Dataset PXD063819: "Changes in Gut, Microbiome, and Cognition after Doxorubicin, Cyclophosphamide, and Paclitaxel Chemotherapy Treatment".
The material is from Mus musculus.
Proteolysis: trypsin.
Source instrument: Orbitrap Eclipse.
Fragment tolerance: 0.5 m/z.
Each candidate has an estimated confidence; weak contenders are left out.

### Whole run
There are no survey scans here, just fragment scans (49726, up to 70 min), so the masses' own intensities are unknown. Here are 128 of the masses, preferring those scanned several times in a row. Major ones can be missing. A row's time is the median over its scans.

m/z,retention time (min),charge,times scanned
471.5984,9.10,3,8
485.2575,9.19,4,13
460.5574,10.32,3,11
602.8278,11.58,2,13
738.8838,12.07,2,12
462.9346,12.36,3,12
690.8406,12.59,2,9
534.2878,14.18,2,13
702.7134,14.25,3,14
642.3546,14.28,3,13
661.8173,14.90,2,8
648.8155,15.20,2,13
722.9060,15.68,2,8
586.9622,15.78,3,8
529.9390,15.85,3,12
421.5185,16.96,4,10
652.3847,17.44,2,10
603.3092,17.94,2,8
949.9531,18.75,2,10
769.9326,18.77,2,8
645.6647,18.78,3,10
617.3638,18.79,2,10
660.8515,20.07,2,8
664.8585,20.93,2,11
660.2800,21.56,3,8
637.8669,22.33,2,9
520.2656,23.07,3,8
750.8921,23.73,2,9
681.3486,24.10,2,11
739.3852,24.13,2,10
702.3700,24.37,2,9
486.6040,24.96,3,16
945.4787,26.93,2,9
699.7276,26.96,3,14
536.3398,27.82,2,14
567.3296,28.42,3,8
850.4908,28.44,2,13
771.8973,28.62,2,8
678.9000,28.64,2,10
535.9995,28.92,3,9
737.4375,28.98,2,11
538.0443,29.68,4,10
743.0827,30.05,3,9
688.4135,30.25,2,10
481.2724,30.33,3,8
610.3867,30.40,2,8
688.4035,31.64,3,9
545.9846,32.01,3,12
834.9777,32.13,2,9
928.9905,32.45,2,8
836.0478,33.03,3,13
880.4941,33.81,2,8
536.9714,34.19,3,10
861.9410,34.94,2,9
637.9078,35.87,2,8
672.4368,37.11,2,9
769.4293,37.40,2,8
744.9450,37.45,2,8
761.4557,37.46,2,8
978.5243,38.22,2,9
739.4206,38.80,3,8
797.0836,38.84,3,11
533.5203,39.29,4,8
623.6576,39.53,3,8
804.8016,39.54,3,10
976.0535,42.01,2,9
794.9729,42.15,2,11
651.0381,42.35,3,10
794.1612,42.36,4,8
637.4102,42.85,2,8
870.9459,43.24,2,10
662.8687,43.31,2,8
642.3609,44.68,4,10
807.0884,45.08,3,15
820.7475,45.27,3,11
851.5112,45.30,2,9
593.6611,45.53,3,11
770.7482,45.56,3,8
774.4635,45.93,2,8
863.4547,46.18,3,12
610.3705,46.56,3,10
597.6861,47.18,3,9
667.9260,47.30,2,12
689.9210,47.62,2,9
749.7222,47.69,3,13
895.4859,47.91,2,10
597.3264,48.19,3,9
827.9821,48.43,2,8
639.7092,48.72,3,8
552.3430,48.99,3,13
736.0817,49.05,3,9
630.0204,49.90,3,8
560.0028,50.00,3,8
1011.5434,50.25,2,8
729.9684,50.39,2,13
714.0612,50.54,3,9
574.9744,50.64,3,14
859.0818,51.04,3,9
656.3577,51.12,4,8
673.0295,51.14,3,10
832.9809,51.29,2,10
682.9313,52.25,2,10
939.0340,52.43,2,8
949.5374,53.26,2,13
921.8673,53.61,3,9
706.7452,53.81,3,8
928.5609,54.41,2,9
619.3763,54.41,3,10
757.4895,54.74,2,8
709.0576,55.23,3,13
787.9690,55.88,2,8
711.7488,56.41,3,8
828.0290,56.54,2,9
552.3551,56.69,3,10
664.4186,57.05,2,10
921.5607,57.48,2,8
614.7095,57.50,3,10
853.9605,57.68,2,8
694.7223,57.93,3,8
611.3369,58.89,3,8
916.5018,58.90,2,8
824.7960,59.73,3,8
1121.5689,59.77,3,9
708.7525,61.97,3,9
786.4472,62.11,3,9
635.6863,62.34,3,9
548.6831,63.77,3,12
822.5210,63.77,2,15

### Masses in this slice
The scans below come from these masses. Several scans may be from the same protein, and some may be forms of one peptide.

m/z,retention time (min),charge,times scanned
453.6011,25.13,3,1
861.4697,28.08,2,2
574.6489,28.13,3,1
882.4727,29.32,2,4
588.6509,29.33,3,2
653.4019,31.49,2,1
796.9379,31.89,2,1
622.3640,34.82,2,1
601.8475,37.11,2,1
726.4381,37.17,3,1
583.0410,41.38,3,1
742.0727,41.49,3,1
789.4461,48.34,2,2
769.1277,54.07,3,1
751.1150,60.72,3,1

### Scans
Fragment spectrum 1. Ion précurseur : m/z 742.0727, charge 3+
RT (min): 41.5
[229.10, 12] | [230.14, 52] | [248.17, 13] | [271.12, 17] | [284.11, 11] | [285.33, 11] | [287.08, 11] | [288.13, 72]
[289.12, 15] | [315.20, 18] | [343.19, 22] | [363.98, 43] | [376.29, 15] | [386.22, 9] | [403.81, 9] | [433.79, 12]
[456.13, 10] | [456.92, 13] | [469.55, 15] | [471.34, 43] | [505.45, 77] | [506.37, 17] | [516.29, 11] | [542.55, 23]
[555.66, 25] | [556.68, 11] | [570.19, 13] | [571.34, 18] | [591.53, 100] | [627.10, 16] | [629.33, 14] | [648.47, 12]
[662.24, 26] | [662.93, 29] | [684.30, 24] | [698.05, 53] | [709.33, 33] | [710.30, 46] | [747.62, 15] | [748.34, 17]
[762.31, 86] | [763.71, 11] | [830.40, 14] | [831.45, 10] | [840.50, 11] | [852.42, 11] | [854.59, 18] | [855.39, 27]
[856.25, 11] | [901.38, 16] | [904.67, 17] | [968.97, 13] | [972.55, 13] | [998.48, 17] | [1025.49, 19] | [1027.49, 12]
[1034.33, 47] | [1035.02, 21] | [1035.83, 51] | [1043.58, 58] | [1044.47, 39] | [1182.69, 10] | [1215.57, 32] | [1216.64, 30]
Labelled peaks: y2 +IR = 288.13 | y4 +VE = 516.29 | y6 +QW = 830.40 | y7 +A = 901.38 | y8 +A = 972.55 | y9 +A = 1043.58 | y11 +GD = 1215.57 | b1 +(+229.16)-L = 343.19 | b2 +Q = 471.34 | b4(2+) +VR = 363.98 | b7(2+) +PAD = 505.45 | b9(2+) +GD = 591.53 | b10(2+) +A = 627.10 | b11(2+) +A = 662.24 | b12(2+) +A = 698.05 | b13(2+) +Q = 762.31 | b14(2+) +W = 855.39 | b15(2+) +V = 904.67 | b16(2+) +E = 968.97 | y2-NH3 = 271.12 | a1 = 315.20 | b17(2+) or y9-H2O = 1025.49 | y9+i = 1044.47 | y11+i = 1216.64
Possible sequences: {"(+229.16)-LQVRPADGDAAAQWVEIR": "99%"}

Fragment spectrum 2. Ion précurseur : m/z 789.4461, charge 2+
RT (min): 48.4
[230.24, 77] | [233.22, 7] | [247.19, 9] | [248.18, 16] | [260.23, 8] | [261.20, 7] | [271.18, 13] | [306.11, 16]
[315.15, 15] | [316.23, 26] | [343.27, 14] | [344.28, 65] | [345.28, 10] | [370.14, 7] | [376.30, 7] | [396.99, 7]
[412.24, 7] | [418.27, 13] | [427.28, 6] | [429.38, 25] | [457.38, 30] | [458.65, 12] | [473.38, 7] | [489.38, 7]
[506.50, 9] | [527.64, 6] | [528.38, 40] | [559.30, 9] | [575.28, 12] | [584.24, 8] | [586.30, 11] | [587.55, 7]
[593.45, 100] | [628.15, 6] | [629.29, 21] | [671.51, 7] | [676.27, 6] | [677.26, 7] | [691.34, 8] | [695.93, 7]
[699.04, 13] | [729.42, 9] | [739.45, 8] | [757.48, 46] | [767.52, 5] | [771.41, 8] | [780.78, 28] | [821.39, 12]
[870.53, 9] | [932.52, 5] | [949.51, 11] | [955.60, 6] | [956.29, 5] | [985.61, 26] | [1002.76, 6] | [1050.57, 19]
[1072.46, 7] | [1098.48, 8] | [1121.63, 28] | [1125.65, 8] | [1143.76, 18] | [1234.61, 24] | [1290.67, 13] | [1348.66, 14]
Labelled peaks: y4 = 506.50 | y5 +S = 593.45 | y7 +LD = 821.39 | y8 +Q = 949.51 | y9 +T = 1050.57 | y10 +A = 1121.63 | y11 +L = 1234.61 | b1 +(+229.16)-N = 344.28 | b2 +L = 457.38 | b3 +A = 528.38 | b4 +T = 629.29 | b5 +Q = 757.48 | b6 +L = 870.53 | b7 +D = 985.61 | b9 +SA = 1143.76 | b10 +F = 1290.67 | y2-NH3 = 271.18 | y3-NH3 = 418.27 | y4-NH3 = 489.38 | y5-H2O = 575.28 | y6-NH3 = 691.34 | y8-NH3 = 932.52 | b5-H2O = 739.45 | b9-H2O = 1125.65 | a1 = 316.23 | a2 = 429.38 | a5 = 729.42 | prec-H2O(2+) = 780.78
Possible sequences: {"(+229.16)-NLATQLDSAFIR": "99%"}

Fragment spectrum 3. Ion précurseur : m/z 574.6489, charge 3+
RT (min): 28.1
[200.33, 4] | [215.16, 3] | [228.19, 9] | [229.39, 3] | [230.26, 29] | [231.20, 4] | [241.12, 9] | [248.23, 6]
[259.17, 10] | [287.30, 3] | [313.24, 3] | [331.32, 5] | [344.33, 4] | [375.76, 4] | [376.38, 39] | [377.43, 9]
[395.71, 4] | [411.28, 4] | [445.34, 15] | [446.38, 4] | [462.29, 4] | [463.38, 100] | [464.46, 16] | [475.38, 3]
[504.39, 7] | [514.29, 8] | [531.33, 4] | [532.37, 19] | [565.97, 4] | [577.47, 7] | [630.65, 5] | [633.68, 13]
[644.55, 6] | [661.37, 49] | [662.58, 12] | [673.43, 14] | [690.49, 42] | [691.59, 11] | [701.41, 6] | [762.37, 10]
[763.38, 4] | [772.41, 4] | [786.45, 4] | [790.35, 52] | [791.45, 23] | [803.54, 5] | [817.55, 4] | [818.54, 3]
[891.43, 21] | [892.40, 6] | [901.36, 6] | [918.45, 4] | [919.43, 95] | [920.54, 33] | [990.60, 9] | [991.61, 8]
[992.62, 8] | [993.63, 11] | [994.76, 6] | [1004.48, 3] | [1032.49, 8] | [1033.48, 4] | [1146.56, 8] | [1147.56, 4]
Labelled peaks: y1 +K(+229.16) = 376.38 | y2 +S = 463.38 | y4 +NL = 690.49 | y5 +I = 803.54 | y7(2+) +EE = 531.33 | b1 +(+229.16)-G = 287.30 | b2 +G = 344.33 | b3 +T = 445.34 | b4 +S = 532.37 | b5 +E = 661.37 | b6 +E = 790.35 | b6(2+) = 395.71 | b7 +E = 919.43 | b8 +I = 1032.49 | b9 +N = 1146.56 | y4-NH3 = 673.43 | b4-H2O = 514.29 | b6-H2O = 772.41 | a1 = 259.17 | a4 = 504.39 | a7 = 891.43 | y1+i = 377.43 | y2+i = 464.46 | y4+i = 691.59 | b6+i = 791.45 | b7+i = 920.54 | b8+i = 1033.48 | b9+i = 1147.56
Possible sequences: {"(+229.16)-GGTSEEEINLSK(+229.16)": "99%"}

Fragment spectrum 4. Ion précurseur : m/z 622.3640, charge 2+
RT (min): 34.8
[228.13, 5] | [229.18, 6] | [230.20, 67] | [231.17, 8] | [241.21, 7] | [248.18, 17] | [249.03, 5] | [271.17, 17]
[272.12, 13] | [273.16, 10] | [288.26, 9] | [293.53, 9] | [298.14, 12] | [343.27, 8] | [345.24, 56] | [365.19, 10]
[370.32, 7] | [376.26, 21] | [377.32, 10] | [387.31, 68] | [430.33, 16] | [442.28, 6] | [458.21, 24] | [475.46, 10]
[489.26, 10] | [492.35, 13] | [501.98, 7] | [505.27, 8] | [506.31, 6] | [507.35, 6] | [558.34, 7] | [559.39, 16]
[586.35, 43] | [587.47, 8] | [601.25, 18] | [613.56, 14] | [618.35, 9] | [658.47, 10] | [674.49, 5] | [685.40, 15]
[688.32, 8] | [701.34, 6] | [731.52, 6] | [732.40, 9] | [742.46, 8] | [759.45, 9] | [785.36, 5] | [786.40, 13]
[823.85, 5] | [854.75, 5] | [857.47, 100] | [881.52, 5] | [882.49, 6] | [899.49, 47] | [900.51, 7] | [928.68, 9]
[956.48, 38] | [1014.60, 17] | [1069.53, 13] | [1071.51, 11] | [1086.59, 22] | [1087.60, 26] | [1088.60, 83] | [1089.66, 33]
Labelled peaks: y2 +IR = 288.26 | y3 +V = 387.31 | y5 +GD = 559.39 | y6 +V = 658.47 | y7 +Q = 786.40 | y8 +I = 899.49 | b1 +(+229.16)-D = 345.24 | b2 +I = 458.21 | b3 +Q = 586.35 | b4 +V = 685.40 | b5 +G = 742.46 | b6 +D = 857.47 | b7 +V = 956.48 | b8 +I = 1069.53 | y3-NH3 = 370.32 | y8-H2O = 881.52 | y8-NH3 = 882.49 | a2 = 430.33 | a3 = 558.34 | y2-NH3 or y5-H2O(2+) = 271.17 | prec-H2O(2+) = 613.56 | b3+i = 587.47 | y8+i = 900.51
Possible sequences: {"(+229.16)-DIQVGDVIR": "99%"}

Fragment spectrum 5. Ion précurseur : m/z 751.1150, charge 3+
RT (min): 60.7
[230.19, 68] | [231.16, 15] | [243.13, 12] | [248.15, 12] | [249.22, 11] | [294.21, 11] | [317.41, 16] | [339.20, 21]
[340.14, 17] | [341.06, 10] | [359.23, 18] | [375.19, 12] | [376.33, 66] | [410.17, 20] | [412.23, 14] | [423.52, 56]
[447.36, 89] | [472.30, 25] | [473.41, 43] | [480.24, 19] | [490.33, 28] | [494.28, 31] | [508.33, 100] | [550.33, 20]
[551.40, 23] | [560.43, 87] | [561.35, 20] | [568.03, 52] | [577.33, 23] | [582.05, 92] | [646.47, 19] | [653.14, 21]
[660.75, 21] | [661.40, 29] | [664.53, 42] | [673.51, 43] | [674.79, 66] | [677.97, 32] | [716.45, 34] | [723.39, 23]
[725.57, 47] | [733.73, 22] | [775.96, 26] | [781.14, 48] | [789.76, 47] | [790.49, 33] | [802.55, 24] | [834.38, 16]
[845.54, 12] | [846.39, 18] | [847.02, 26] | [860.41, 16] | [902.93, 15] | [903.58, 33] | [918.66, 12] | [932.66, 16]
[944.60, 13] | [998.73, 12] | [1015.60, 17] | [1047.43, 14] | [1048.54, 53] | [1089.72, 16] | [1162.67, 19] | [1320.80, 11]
Labelled peaks: y1 +K(+229.16) = 376.33 | y2 +A = 447.36 | y3 +L = 560.43 | y4 +L = 673.51 | y5 +E = 802.55 | y6 +T = 903.58 | y7 +W = 1089.72 | b2 +(+229.16)-EK(+229.16) = 716.45 | b3 +E = 845.54 | b3(2+) = 423.52 | b4 +V = 944.60 | b5 +A = 1015.60 | b5(2+) = 508.33 | b6 +F = 1162.67 | b6(2+) = 582.05 | b7(2+) +W = 674.79 | b8(2+) +T = 725.57 | b9(2+) +E = 789.76 | b10(2+) +L = 846.39 | b11(2+) +L = 902.93 | b9-H2O(2+) = 781.14 | y3+i = 561.35
Possible sequences: {"(+229.16)-EK(+229.16)EVAFWTELLAK(+229.16)": "99%"}

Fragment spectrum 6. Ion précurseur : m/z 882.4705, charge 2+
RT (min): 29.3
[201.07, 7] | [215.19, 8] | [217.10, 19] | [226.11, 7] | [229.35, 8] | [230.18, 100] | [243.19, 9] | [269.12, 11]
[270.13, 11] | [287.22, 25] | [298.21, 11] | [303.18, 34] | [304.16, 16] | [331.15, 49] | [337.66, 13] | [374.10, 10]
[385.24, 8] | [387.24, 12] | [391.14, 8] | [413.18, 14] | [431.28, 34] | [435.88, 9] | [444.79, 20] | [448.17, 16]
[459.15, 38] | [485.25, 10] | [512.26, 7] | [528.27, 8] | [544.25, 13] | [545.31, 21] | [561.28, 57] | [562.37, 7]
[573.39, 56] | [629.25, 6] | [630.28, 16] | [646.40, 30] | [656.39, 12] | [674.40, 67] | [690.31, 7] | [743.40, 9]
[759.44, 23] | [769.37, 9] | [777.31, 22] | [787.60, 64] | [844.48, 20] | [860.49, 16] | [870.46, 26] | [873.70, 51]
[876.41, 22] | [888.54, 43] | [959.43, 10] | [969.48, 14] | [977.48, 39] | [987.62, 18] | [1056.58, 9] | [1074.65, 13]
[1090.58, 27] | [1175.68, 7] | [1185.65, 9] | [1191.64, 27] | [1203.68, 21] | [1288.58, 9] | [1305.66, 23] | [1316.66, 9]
Labelled peaks: y2 +ER = 304.16 | y3 +S = 391.14 | y4 +G = 448.17 | y5 +L = 561.28 | y6 +E = 690.31 | y7 +S = 777.31 | y8 +V = 876.41 | y9 +T = 977.48 | y10 +I = 1090.58 | y11 +T = 1191.64 | y12 +N = 1305.66 | b1 +(+229.16)-T = 331.15 | b2 +Q = 459.15 | b3 +N = 573.39 | b4 +T = 674.40 | b5 +I = 787.60 | b6 +T = 888.54 | b7 +V = 987.62 | b8 +S = 1074.65 | b9 +E = 1203.68 | b10 +L = 1316.66 | y3-NH3 = 374.10 | y5-NH3 = 544.25 | b4-H2O = 656.39 | b5-H2O = 769.37 | b6-H2O = 870.46 | b7-H2O = 969.48 | b8-H2O = 1056.58 | b9-H2O = 1185.65 | a1 = 303.18 | a2 = 431.28 | a3 = 545.31 | a4 = 646.40 | a5 = 759.44 | a6 = 860.49 | a9 = 1175.68 | prec-H2O(2+) = 873.70 | y5+i = 562.37
Possible sequences: {"(+229.16)-TQNTITVSELGSER": "99%"}

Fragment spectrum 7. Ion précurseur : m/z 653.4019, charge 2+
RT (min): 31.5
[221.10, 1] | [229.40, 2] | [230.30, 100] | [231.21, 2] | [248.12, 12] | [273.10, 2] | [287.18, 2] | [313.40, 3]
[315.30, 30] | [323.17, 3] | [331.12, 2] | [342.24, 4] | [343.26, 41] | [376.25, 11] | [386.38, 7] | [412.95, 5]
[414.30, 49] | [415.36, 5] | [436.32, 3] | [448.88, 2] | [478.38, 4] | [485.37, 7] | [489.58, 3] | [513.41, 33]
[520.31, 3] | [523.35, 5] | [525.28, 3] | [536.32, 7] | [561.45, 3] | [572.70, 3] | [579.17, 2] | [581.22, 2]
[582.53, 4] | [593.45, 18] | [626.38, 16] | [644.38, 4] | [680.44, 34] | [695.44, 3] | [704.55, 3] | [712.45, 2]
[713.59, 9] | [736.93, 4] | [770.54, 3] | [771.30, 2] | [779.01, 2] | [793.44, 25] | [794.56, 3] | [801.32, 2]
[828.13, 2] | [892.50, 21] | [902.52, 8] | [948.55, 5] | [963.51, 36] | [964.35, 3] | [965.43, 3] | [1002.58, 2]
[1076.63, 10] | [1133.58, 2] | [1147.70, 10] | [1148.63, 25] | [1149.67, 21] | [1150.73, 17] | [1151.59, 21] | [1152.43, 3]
Labelled peaks: y1 +K(+229.16) = 376.25 | y2 +C(+57.02) = 536.32 | y3 +G = 593.45 | y4 +S = 680.44 | y5 +I = 793.44 | y6 +V = 892.50 | y7 +A = 963.51 | b1 +(+229.16)-I = 343.26 | b2 +A = 414.30 | b3 +V = 513.41 | b4 +I = 626.38 | b5 +S = 713.59 | b6 +G = 770.54 | b5-H2O = 695.44 | a1 = 315.30 | a2 = 386.38 | a3 = 485.37 | a7 = 902.52 | prec-H2O(2+) = 644.38 | b2+i = 415.36 | y5+i = 794.56 | y7+i = 964.35
Possible sequences: {"(+229.16)-IAVISGC(+57.02)K(+229.16)": "99%"}

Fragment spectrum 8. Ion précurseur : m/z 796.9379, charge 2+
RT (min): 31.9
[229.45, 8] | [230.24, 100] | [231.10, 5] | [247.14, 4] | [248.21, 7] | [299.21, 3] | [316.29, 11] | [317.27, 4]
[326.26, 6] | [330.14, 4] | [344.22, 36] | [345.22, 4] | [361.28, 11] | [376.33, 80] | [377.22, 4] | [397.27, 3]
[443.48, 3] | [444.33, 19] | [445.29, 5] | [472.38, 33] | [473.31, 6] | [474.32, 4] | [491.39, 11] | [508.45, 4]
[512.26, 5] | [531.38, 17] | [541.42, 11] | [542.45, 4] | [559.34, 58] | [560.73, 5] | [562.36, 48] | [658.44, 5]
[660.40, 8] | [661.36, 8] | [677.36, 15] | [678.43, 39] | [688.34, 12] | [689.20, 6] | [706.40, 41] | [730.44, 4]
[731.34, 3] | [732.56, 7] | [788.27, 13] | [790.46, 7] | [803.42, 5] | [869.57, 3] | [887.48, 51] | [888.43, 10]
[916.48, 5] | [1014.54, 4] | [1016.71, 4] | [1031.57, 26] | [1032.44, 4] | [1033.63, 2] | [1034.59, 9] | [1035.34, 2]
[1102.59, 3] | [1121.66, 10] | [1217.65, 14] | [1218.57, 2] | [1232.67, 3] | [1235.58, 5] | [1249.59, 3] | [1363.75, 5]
Labelled peaks: y1 +K(+229.16) = 376.33 | y2 +D = 491.39 | y3 +A = 562.36 | y4 +D = 677.36 | y5 +L = 790.46 | y6 +P = 887.48 | y7 +F = 1034.59 | y8 +S = 1121.66 | b1 +(+229.16)-N = 344.22 | b2 +Q = 472.38 | b3 +S = 559.34 | b4 +F = 706.40 | b5 +P = 803.42 | b6 +L = 916.48 | b7 +D = 1031.57 | b8 +A = 1102.59 | b9 +D = 1217.65 | y4-NH3 = 660.40 | y6-H2O = 869.57 | y7-H2O = 1016.71 | y9-NH3 = 1232.67 | b3-H2O = 541.42 | b4-H2O = 688.34 | b7-NH3 = 1014.54 | a1 = 316.29 | a2 = 444.33 | a3 = 531.38 | a4 = 678.43 | prec-H2O(2+) = 788.27 | y1+i = 377.22 | b4-H2O+i = 689.20 | y6+i = 888.43 | b7+i = 1032.44 | b9+i = 1218.57
Possible sequences: {"(+229.16)-NQSFPLDADK(+229.16)": "99%"}

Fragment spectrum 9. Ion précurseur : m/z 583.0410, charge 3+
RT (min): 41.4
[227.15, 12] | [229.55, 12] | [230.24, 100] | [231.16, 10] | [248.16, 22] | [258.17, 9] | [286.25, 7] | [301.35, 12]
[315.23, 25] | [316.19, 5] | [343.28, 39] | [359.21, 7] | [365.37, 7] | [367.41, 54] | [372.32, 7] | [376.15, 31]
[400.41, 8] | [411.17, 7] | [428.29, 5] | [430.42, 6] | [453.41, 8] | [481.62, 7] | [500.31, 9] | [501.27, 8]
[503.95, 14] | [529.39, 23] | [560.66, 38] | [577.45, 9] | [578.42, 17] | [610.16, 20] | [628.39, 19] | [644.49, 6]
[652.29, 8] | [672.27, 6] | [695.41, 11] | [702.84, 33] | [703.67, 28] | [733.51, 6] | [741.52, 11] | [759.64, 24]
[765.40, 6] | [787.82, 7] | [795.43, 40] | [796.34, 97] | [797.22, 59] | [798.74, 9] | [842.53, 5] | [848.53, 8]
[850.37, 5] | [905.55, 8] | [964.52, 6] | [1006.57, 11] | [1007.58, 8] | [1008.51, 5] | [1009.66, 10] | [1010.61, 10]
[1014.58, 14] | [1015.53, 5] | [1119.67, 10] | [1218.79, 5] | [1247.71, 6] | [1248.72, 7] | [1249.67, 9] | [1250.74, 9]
Labelled peaks: y1 +K(+229.16) = 376.15 | y2 +K(+229.16) = 733.51 | y2(2+) = 367.41 | y3 +D = 848.53 | y4 +G = 905.55 | y4(2+) = 453.41 | y5 +T = 1006.57 | y5(2+) = 503.95 | y6 +L = 1119.67 | y6(2+) = 560.66 | y7 +V = 1218.79 | y7(2+) = 610.16 | y8(2+) +W = 702.84 | b1 +(+229.16)-I = 343.28 | b2 +W = 529.39 | b3 +V = 628.39 | b4 +L = 741.52 | b5 +T = 842.53 | b7 +GD = 1014.58 | y1-NH3 = 359.21 | a1 = 315.23 | y5+i = 1007.58 | b7+i = 1015.53
Possible sequences: {"(+229.16)-IWVLTGDK(+229.16)K(+229.16)": "99%"}

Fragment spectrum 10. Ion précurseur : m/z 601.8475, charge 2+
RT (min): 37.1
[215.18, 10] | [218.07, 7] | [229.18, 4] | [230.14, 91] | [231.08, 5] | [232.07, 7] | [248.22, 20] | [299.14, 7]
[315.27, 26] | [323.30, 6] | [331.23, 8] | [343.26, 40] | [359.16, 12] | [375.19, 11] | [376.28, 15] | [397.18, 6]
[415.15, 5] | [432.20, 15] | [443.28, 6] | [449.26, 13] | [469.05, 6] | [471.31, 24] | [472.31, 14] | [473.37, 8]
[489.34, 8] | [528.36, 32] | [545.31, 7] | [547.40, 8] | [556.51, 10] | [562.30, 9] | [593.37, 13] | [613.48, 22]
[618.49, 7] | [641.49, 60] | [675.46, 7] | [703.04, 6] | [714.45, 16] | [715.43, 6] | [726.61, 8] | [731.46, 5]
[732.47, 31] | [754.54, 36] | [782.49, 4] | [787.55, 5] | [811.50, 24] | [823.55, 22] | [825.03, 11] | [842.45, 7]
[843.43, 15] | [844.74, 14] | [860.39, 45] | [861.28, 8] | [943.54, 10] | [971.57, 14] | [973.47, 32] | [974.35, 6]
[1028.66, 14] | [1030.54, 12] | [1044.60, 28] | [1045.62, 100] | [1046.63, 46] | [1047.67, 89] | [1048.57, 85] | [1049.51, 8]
Labelled peaks: y2 +GR = 232.07 | y4 +GC(+57.02) = 449.26 | y5 +L = 562.30 | y6 +L = 675.46 | y7 +G = 732.47 | y8 +Q = 860.39 | b1 +(+229.16)-L = 343.26 | b2 +Q = 471.31 | b3 +G = 528.36 | b4 +L = 641.49 | b5 +L = 754.54 | b6 +G = 811.50 | b7 +C(+57.02) = 971.57 | b8 +G = 1028.66 | y2-NH3 = 215.18 | y3-NH3 = 375.19 | y4-NH3 = 432.20 | y5-NH3 = 545.31 | y8-H2O = 842.45 | y8-NH3 = 843.43 | a1 = 315.27 | a2 = 443.28 | a4 = 613.48 | a5 = 726.61 | a7 = 943.54 | y8+i = 861.28
Possible sequences: {"(+229.16)-LQGLLGC(+57.02)GR": "99%"}

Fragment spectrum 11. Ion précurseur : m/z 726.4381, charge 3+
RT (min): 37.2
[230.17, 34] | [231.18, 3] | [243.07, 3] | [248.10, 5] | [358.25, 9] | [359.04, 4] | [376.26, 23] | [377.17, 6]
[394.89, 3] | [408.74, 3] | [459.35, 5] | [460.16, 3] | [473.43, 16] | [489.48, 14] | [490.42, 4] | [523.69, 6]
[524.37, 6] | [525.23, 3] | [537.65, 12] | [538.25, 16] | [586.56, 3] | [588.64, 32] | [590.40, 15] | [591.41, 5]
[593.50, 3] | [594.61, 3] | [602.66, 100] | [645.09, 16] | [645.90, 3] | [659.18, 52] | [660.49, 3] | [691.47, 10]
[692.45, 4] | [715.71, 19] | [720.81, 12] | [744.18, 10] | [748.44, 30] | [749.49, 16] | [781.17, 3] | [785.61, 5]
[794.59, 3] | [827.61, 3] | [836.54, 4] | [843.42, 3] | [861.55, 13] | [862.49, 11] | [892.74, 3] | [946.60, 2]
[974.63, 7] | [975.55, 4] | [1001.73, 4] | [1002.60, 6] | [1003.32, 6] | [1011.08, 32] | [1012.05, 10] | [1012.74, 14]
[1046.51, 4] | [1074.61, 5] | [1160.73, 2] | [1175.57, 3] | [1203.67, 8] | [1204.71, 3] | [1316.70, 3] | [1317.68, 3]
Labelled peaks: y1 +K(+229.16) = 376.26 | y2 +L = 489.48 | y3 +T = 590.40 | y4 +T = 691.47 | y5 +G = 748.44 | y6 +L = 861.55 | y7 +L = 974.63 | b3(2+) +(+229.16)-QK(+229.16)T = 408.74 | b4(2+) +E = 473.43 | b5 +E = 1074.61 | b5(2+) = 538.25 | b6 +E = 1203.67 | b6(2+) = 602.66 | b7 +L = 1316.70 | b7(2+) = 659.18 | b8(2+) +L = 715.71 | b9(2+) +G = 744.18 | b10(2+) +T = 794.59 | prec-H2O(3+) = 720.81 | y1+i = 377.17 | y2+i = 490.42 | y3+i = 591.41 | y4+i = 692.45 | y5+i = 749.49 | y7+i = 975.55 | b6+i = 1204.71 | b7+i = 1317.68
Possible sequences: {"(+229.16)-QK(+229.16)TEEELLGTTLK(+229.16)": "99%"}

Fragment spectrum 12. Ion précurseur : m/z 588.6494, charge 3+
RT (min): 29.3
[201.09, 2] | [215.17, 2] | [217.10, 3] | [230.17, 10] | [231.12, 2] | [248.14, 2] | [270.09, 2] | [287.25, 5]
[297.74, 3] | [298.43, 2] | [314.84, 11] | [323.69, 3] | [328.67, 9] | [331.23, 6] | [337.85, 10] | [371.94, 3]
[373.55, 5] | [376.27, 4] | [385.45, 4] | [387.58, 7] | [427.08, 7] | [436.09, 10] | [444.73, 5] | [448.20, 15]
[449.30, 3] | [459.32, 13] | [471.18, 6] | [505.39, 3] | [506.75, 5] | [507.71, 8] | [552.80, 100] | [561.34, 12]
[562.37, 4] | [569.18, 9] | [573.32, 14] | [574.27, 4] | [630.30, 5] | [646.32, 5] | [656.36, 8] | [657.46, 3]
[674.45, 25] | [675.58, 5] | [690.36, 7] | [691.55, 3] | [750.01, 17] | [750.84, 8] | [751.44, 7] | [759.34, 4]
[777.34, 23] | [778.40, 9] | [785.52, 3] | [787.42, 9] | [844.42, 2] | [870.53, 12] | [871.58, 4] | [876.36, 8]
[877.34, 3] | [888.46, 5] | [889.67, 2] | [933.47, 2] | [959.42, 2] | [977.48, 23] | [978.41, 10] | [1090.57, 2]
The same neutral mass as scan 6, in a different charge state and at about the same time. Recurring here: scan 6's b6, y4, y5, y6, y7, y8, y9 and y10.
Labelled peaks: y4 = 448.20 | y5 +L = 561.34 | y6 +E = 690.36 | y7 +S = 777.34 | y8 +V = 876.36 | y9 +T = 977.48 | y10 +I = 1090.57 | b1 +(+229.16)-T = 331.23 | b2 +Q = 459.32 | b2(2+) = 230.17 | b3 +N = 573.32 | b4 +T = 674.45 | b4(2+) = 337.85 | b5 +I = 787.42 | b6 +T = 888.46 | b4-H2O = 656.36 | b6-H2O = 870.53 | a4 = 646.32 | y4+i = 449.30 | y5+i = 562.37 | b3+i = 574.27 | b4-H2O+i = 657.46 | b4+i = 675.58 | y6+i = 691.55 | y7+i = 778.40 | b6-H2O+i = 871.58 | y8+i = 877.34 | y9+i = 978.41
Possible sequences: {"(+229.16)-TQNTITVSELGSER": "99%"}

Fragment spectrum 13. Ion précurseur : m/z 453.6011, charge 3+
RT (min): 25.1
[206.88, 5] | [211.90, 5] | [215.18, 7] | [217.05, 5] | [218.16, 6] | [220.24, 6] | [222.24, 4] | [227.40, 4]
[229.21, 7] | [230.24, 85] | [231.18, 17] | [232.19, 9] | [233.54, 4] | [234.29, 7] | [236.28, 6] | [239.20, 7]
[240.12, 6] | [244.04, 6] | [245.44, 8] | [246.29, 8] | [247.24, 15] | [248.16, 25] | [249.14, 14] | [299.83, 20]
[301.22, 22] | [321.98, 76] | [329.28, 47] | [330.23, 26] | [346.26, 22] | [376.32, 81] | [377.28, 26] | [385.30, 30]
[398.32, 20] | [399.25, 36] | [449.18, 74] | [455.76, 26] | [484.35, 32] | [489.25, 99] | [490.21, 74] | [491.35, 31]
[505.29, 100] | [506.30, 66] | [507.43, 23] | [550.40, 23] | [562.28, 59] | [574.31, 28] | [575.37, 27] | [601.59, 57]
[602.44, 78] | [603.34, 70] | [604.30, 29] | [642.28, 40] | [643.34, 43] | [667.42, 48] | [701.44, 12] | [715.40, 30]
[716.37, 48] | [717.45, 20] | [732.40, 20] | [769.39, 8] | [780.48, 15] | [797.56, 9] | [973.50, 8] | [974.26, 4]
Against scan 10, this peptide measures about 156.10 Da heavier. Recurring here: scan 10's y4, y5 and y7. Moved by the same mass: that scan's b4 to 797.56 (b5 here).
Labelled peaks: y4 = 449.18 | y5 +L = 562.28 | y7 +GL = 732.40 | y9 +LQ = 973.50 | b5 = 797.56 | b5(2+) = 399.25 | b6(2+) +L = 455.76 | b7(2+) +G = 484.35 | y2-NH3 = 215.18
Possible sequences: {"(+229.16)-RLQGLLGC(+57.02)GR": "99%"}

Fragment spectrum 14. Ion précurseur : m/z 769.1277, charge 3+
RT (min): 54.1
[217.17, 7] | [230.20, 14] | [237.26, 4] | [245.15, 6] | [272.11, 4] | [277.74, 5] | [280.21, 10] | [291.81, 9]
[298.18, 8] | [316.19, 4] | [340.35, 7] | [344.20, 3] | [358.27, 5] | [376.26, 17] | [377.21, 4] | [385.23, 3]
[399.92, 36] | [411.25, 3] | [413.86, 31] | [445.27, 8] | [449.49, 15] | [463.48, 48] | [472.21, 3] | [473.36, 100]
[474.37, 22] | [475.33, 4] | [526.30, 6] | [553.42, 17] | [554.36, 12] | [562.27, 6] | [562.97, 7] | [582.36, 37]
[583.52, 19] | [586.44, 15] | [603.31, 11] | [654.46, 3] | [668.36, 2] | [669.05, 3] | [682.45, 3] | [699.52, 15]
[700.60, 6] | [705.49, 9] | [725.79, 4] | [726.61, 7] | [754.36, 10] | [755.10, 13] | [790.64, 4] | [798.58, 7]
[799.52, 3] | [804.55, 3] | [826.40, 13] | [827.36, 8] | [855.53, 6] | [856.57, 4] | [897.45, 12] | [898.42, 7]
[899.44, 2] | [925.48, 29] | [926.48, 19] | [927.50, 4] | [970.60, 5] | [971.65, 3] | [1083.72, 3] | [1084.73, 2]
Labelled peaks: y1 +K(+229.16) = 376.26 | y2 +P = 473.36 | y2(2+) = 237.26 | y3 +L = 586.44 | y4 +L = 699.52 | y5 +V = 798.58 | y5(2+) = 399.92 | y6 +G = 855.53 | y7 +D = 970.60 | y8 +L = 1083.72 | b2 +(+229.16)-QS = 445.27 | b3 +H = 582.36 | b3(2+) = 291.81 | b4(2+) +P = 340.35 | b5 +F = 826.40 | b5(2+) = 413.86 | b6 +V = 925.48 | b6(2+) = 463.48 | b8(2+) +PT = 562.27 | b10(2+) +VL = 668.36 | b12(2+) +DG = 754.36 | b8-H2O(2+) = 553.42 | a6 = 897.45 | b9-NH3(2+) or b9-H2O(2+) = 603.31 | y1+i = 377.21 | y2+i = 474.37 | b3+i = 583.52 | y4+i = 700.60 | y5+i = 799.52 | b5+i = 827.36 | y6+i = 856.57 | b6+i = 926.48 | y7+i = 971.65 | y8+i = 1084.73
Possible sequences: {"(+229.16)-QSHPFVPTVLDGVLLPK(+229.16)": "99%"}

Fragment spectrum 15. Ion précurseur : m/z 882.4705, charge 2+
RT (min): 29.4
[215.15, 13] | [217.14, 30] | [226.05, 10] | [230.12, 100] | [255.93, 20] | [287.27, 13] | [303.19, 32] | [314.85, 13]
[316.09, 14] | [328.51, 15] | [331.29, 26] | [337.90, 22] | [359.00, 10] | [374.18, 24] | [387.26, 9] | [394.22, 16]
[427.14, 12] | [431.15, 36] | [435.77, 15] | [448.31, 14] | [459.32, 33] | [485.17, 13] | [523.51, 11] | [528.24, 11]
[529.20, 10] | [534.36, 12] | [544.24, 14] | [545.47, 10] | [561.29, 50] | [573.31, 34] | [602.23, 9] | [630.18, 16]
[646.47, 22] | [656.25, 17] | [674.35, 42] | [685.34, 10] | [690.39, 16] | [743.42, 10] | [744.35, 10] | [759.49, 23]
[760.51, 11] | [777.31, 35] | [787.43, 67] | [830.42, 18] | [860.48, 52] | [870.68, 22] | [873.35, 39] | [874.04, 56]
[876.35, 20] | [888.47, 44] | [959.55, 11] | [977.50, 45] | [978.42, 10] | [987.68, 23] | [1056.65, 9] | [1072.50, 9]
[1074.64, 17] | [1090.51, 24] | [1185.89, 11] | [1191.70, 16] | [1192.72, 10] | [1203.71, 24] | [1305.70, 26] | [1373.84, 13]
Same precursor as scan 6 and at about the same time. The peaks in common include scan 6's y5, y6, y7, y8, y9, y10, y11 and y12.
Labelled peaks: y4 = 448.31 | y5 +L = 561.29 | y6 +E = 690.39 | y7 +S = 777.31 | y8 +V = 876.35 | y9 +T = 977.50 | y10 +I = 1090.51 | y11 +T = 1191.70 | y12 +N = 1305.70 | b1 +(+229.16)-T = 331.29 | b2 +Q = 459.32 | b3 +N = 573.31 | b4 +T = 674.35 | b5 +I = 787.43 | b6 +T = 888.47 | b7 +V = 987.68 | b8 +S = 1074.64 | b9 +E = 1203.71 | b11 +LG = 1373.84 | y3-NH3 = 374.18 | y5-NH3 = 544.24 | b4-H2O = 656.25 | b8-H2O = 1056.65 | a1 = 303.19 | a5 = 759.49 | a6 = 860.48 | a2 or y4-NH3 = 431.15 | a7 or y9-H2O = 959.55 | prec-H2O(2+) = 873.35 | y9+i = 978.42 | y11+i = 1192.72
Possible sequences: {"(+229.16)-TQNTITVSELGSER": "99%"}

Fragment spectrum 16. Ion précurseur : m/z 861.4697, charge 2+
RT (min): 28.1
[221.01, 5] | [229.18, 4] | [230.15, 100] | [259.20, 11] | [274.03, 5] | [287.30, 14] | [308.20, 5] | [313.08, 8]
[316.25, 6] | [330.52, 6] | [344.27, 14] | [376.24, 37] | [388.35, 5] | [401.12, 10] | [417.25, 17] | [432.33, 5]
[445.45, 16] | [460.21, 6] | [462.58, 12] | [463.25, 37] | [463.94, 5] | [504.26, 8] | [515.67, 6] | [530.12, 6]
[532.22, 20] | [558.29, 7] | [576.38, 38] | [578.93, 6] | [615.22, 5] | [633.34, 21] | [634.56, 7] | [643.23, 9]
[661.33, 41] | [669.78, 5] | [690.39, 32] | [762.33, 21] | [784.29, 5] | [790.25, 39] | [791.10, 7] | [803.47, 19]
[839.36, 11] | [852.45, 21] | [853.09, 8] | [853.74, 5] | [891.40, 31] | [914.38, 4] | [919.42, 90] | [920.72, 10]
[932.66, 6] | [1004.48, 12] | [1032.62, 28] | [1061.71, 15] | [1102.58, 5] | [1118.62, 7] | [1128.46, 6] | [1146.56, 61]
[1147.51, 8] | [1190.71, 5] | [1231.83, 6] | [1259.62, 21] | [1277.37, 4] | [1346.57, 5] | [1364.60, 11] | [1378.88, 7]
The same neutral mass as scan 3, in a different charge state and at about the same time. Shared peaks include scan 3's b6, b7, b8, b9, y1, y2, y4 and y5.
Labelled peaks: y1 +K(+229.16) = 376.24 | y2 +S = 463.25 | y3 +L = 576.38 | y4 +N = 690.39 | y5 +I = 803.47 | y6 +E = 932.66 | y7 +E = 1061.71 | y8 +E = 1190.71 | b1 +(+229.16)-G = 287.30 | b2 +G = 344.27 | b4 +TS = 532.22 | b5 +E = 661.33 | b6 +E = 790.25 | b7 +E = 919.42 | b8 +I = 1032.62 | b9 +N = 1146.56 | b10 +L = 1259.62 | b11 +S = 1346.57 | y3-H2O = 558.29 | b5-H2O = 643.23 | b9-H2O = 1128.46 | a1 = 259.20 | a2 = 316.25 | a3 = 417.25 | a4 = 504.26 | a5 = 633.34 | a7 = 891.40 | a8 = 1004.48 | a9 = 1118.62 | prec-H2O(2+) = 852.45 | b6+i = 791.10 | b9+i = 1147.51
Possible sequences: {"(+229.16)-GGTSEEEINLSK(+229.16)": "99%"}

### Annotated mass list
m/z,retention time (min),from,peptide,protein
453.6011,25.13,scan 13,(+229.16)-RLQGLLGC(+57.02)GR,Aldh3b1 (or a close relative)
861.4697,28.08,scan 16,(+229.16)-GGTSEEEINLSK(+229.16),Ces1e
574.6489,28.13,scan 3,(+229.16)-GGTSEEEINLSK(+229.16),Ces1e
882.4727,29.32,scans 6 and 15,(+229.16)-TQNTITVSELGSER,Atp8b1
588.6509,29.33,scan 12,(+229.16)-TQNTITVSELGSER,Atp8b1
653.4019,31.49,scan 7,(+229.16)-IAVISGC(+57.02)K(+229.16),Ces1e
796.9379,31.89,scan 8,(+229.16)-NQSFPLDADK(+229.16),Atp8b1
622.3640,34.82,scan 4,(+229.16)-DIQVGDVIR,Atp8b1
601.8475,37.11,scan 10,(+229.16)-LQGLLGC(+57.02)GR,Aldh3b1 (or a close relative)
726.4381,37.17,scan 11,(+229.16)-QK(+229.16)TEEELLGTTLK(+229.16),Ces1e
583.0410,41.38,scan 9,(+229.16)-IWVLTGDK(+229.16)K(+229.16),Atp8b1
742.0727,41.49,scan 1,(+229.16)-LQVRPADGDAAAQWVEIR,Dtd2
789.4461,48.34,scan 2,(+229.16)-NLATQLDSAFIR,Aldh3b1
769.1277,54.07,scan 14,(+229.16)-QSHPFVPTVLDGVLLPK(+229.16),Ces1e
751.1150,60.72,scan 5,(+229.16)-EK(+229.16)EVAFWTELLAK(+229.16),Ces1e

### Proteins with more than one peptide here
- Scans 2, 10 and 13: 3 peptides of Aldehyde dehydrogenase family 3 member B1 (Aldh3b1, Q80VQ0). These scans cover residues 90-101 and 293-302 of its 468 residues. 2 of the peptides could also come from a close relative.
- Scans 3, 5, 7, 11, 14 and 16: 5 peptides of Carboxylesterase 1E (Ces1e, Q64176). These scans cover residues 268-275, 288-300, 314-330, 482-493 and 540-552 of its 562 residues.
- Scans 4, 6, 8, 9, 12 and 15: 4 peptides of Phospholipid-transporting ATPase IC (Atp8b1, Q148W0). These scans cover residues 193-201, 283-292, 573-586 and 728-736 of its 1251 residues.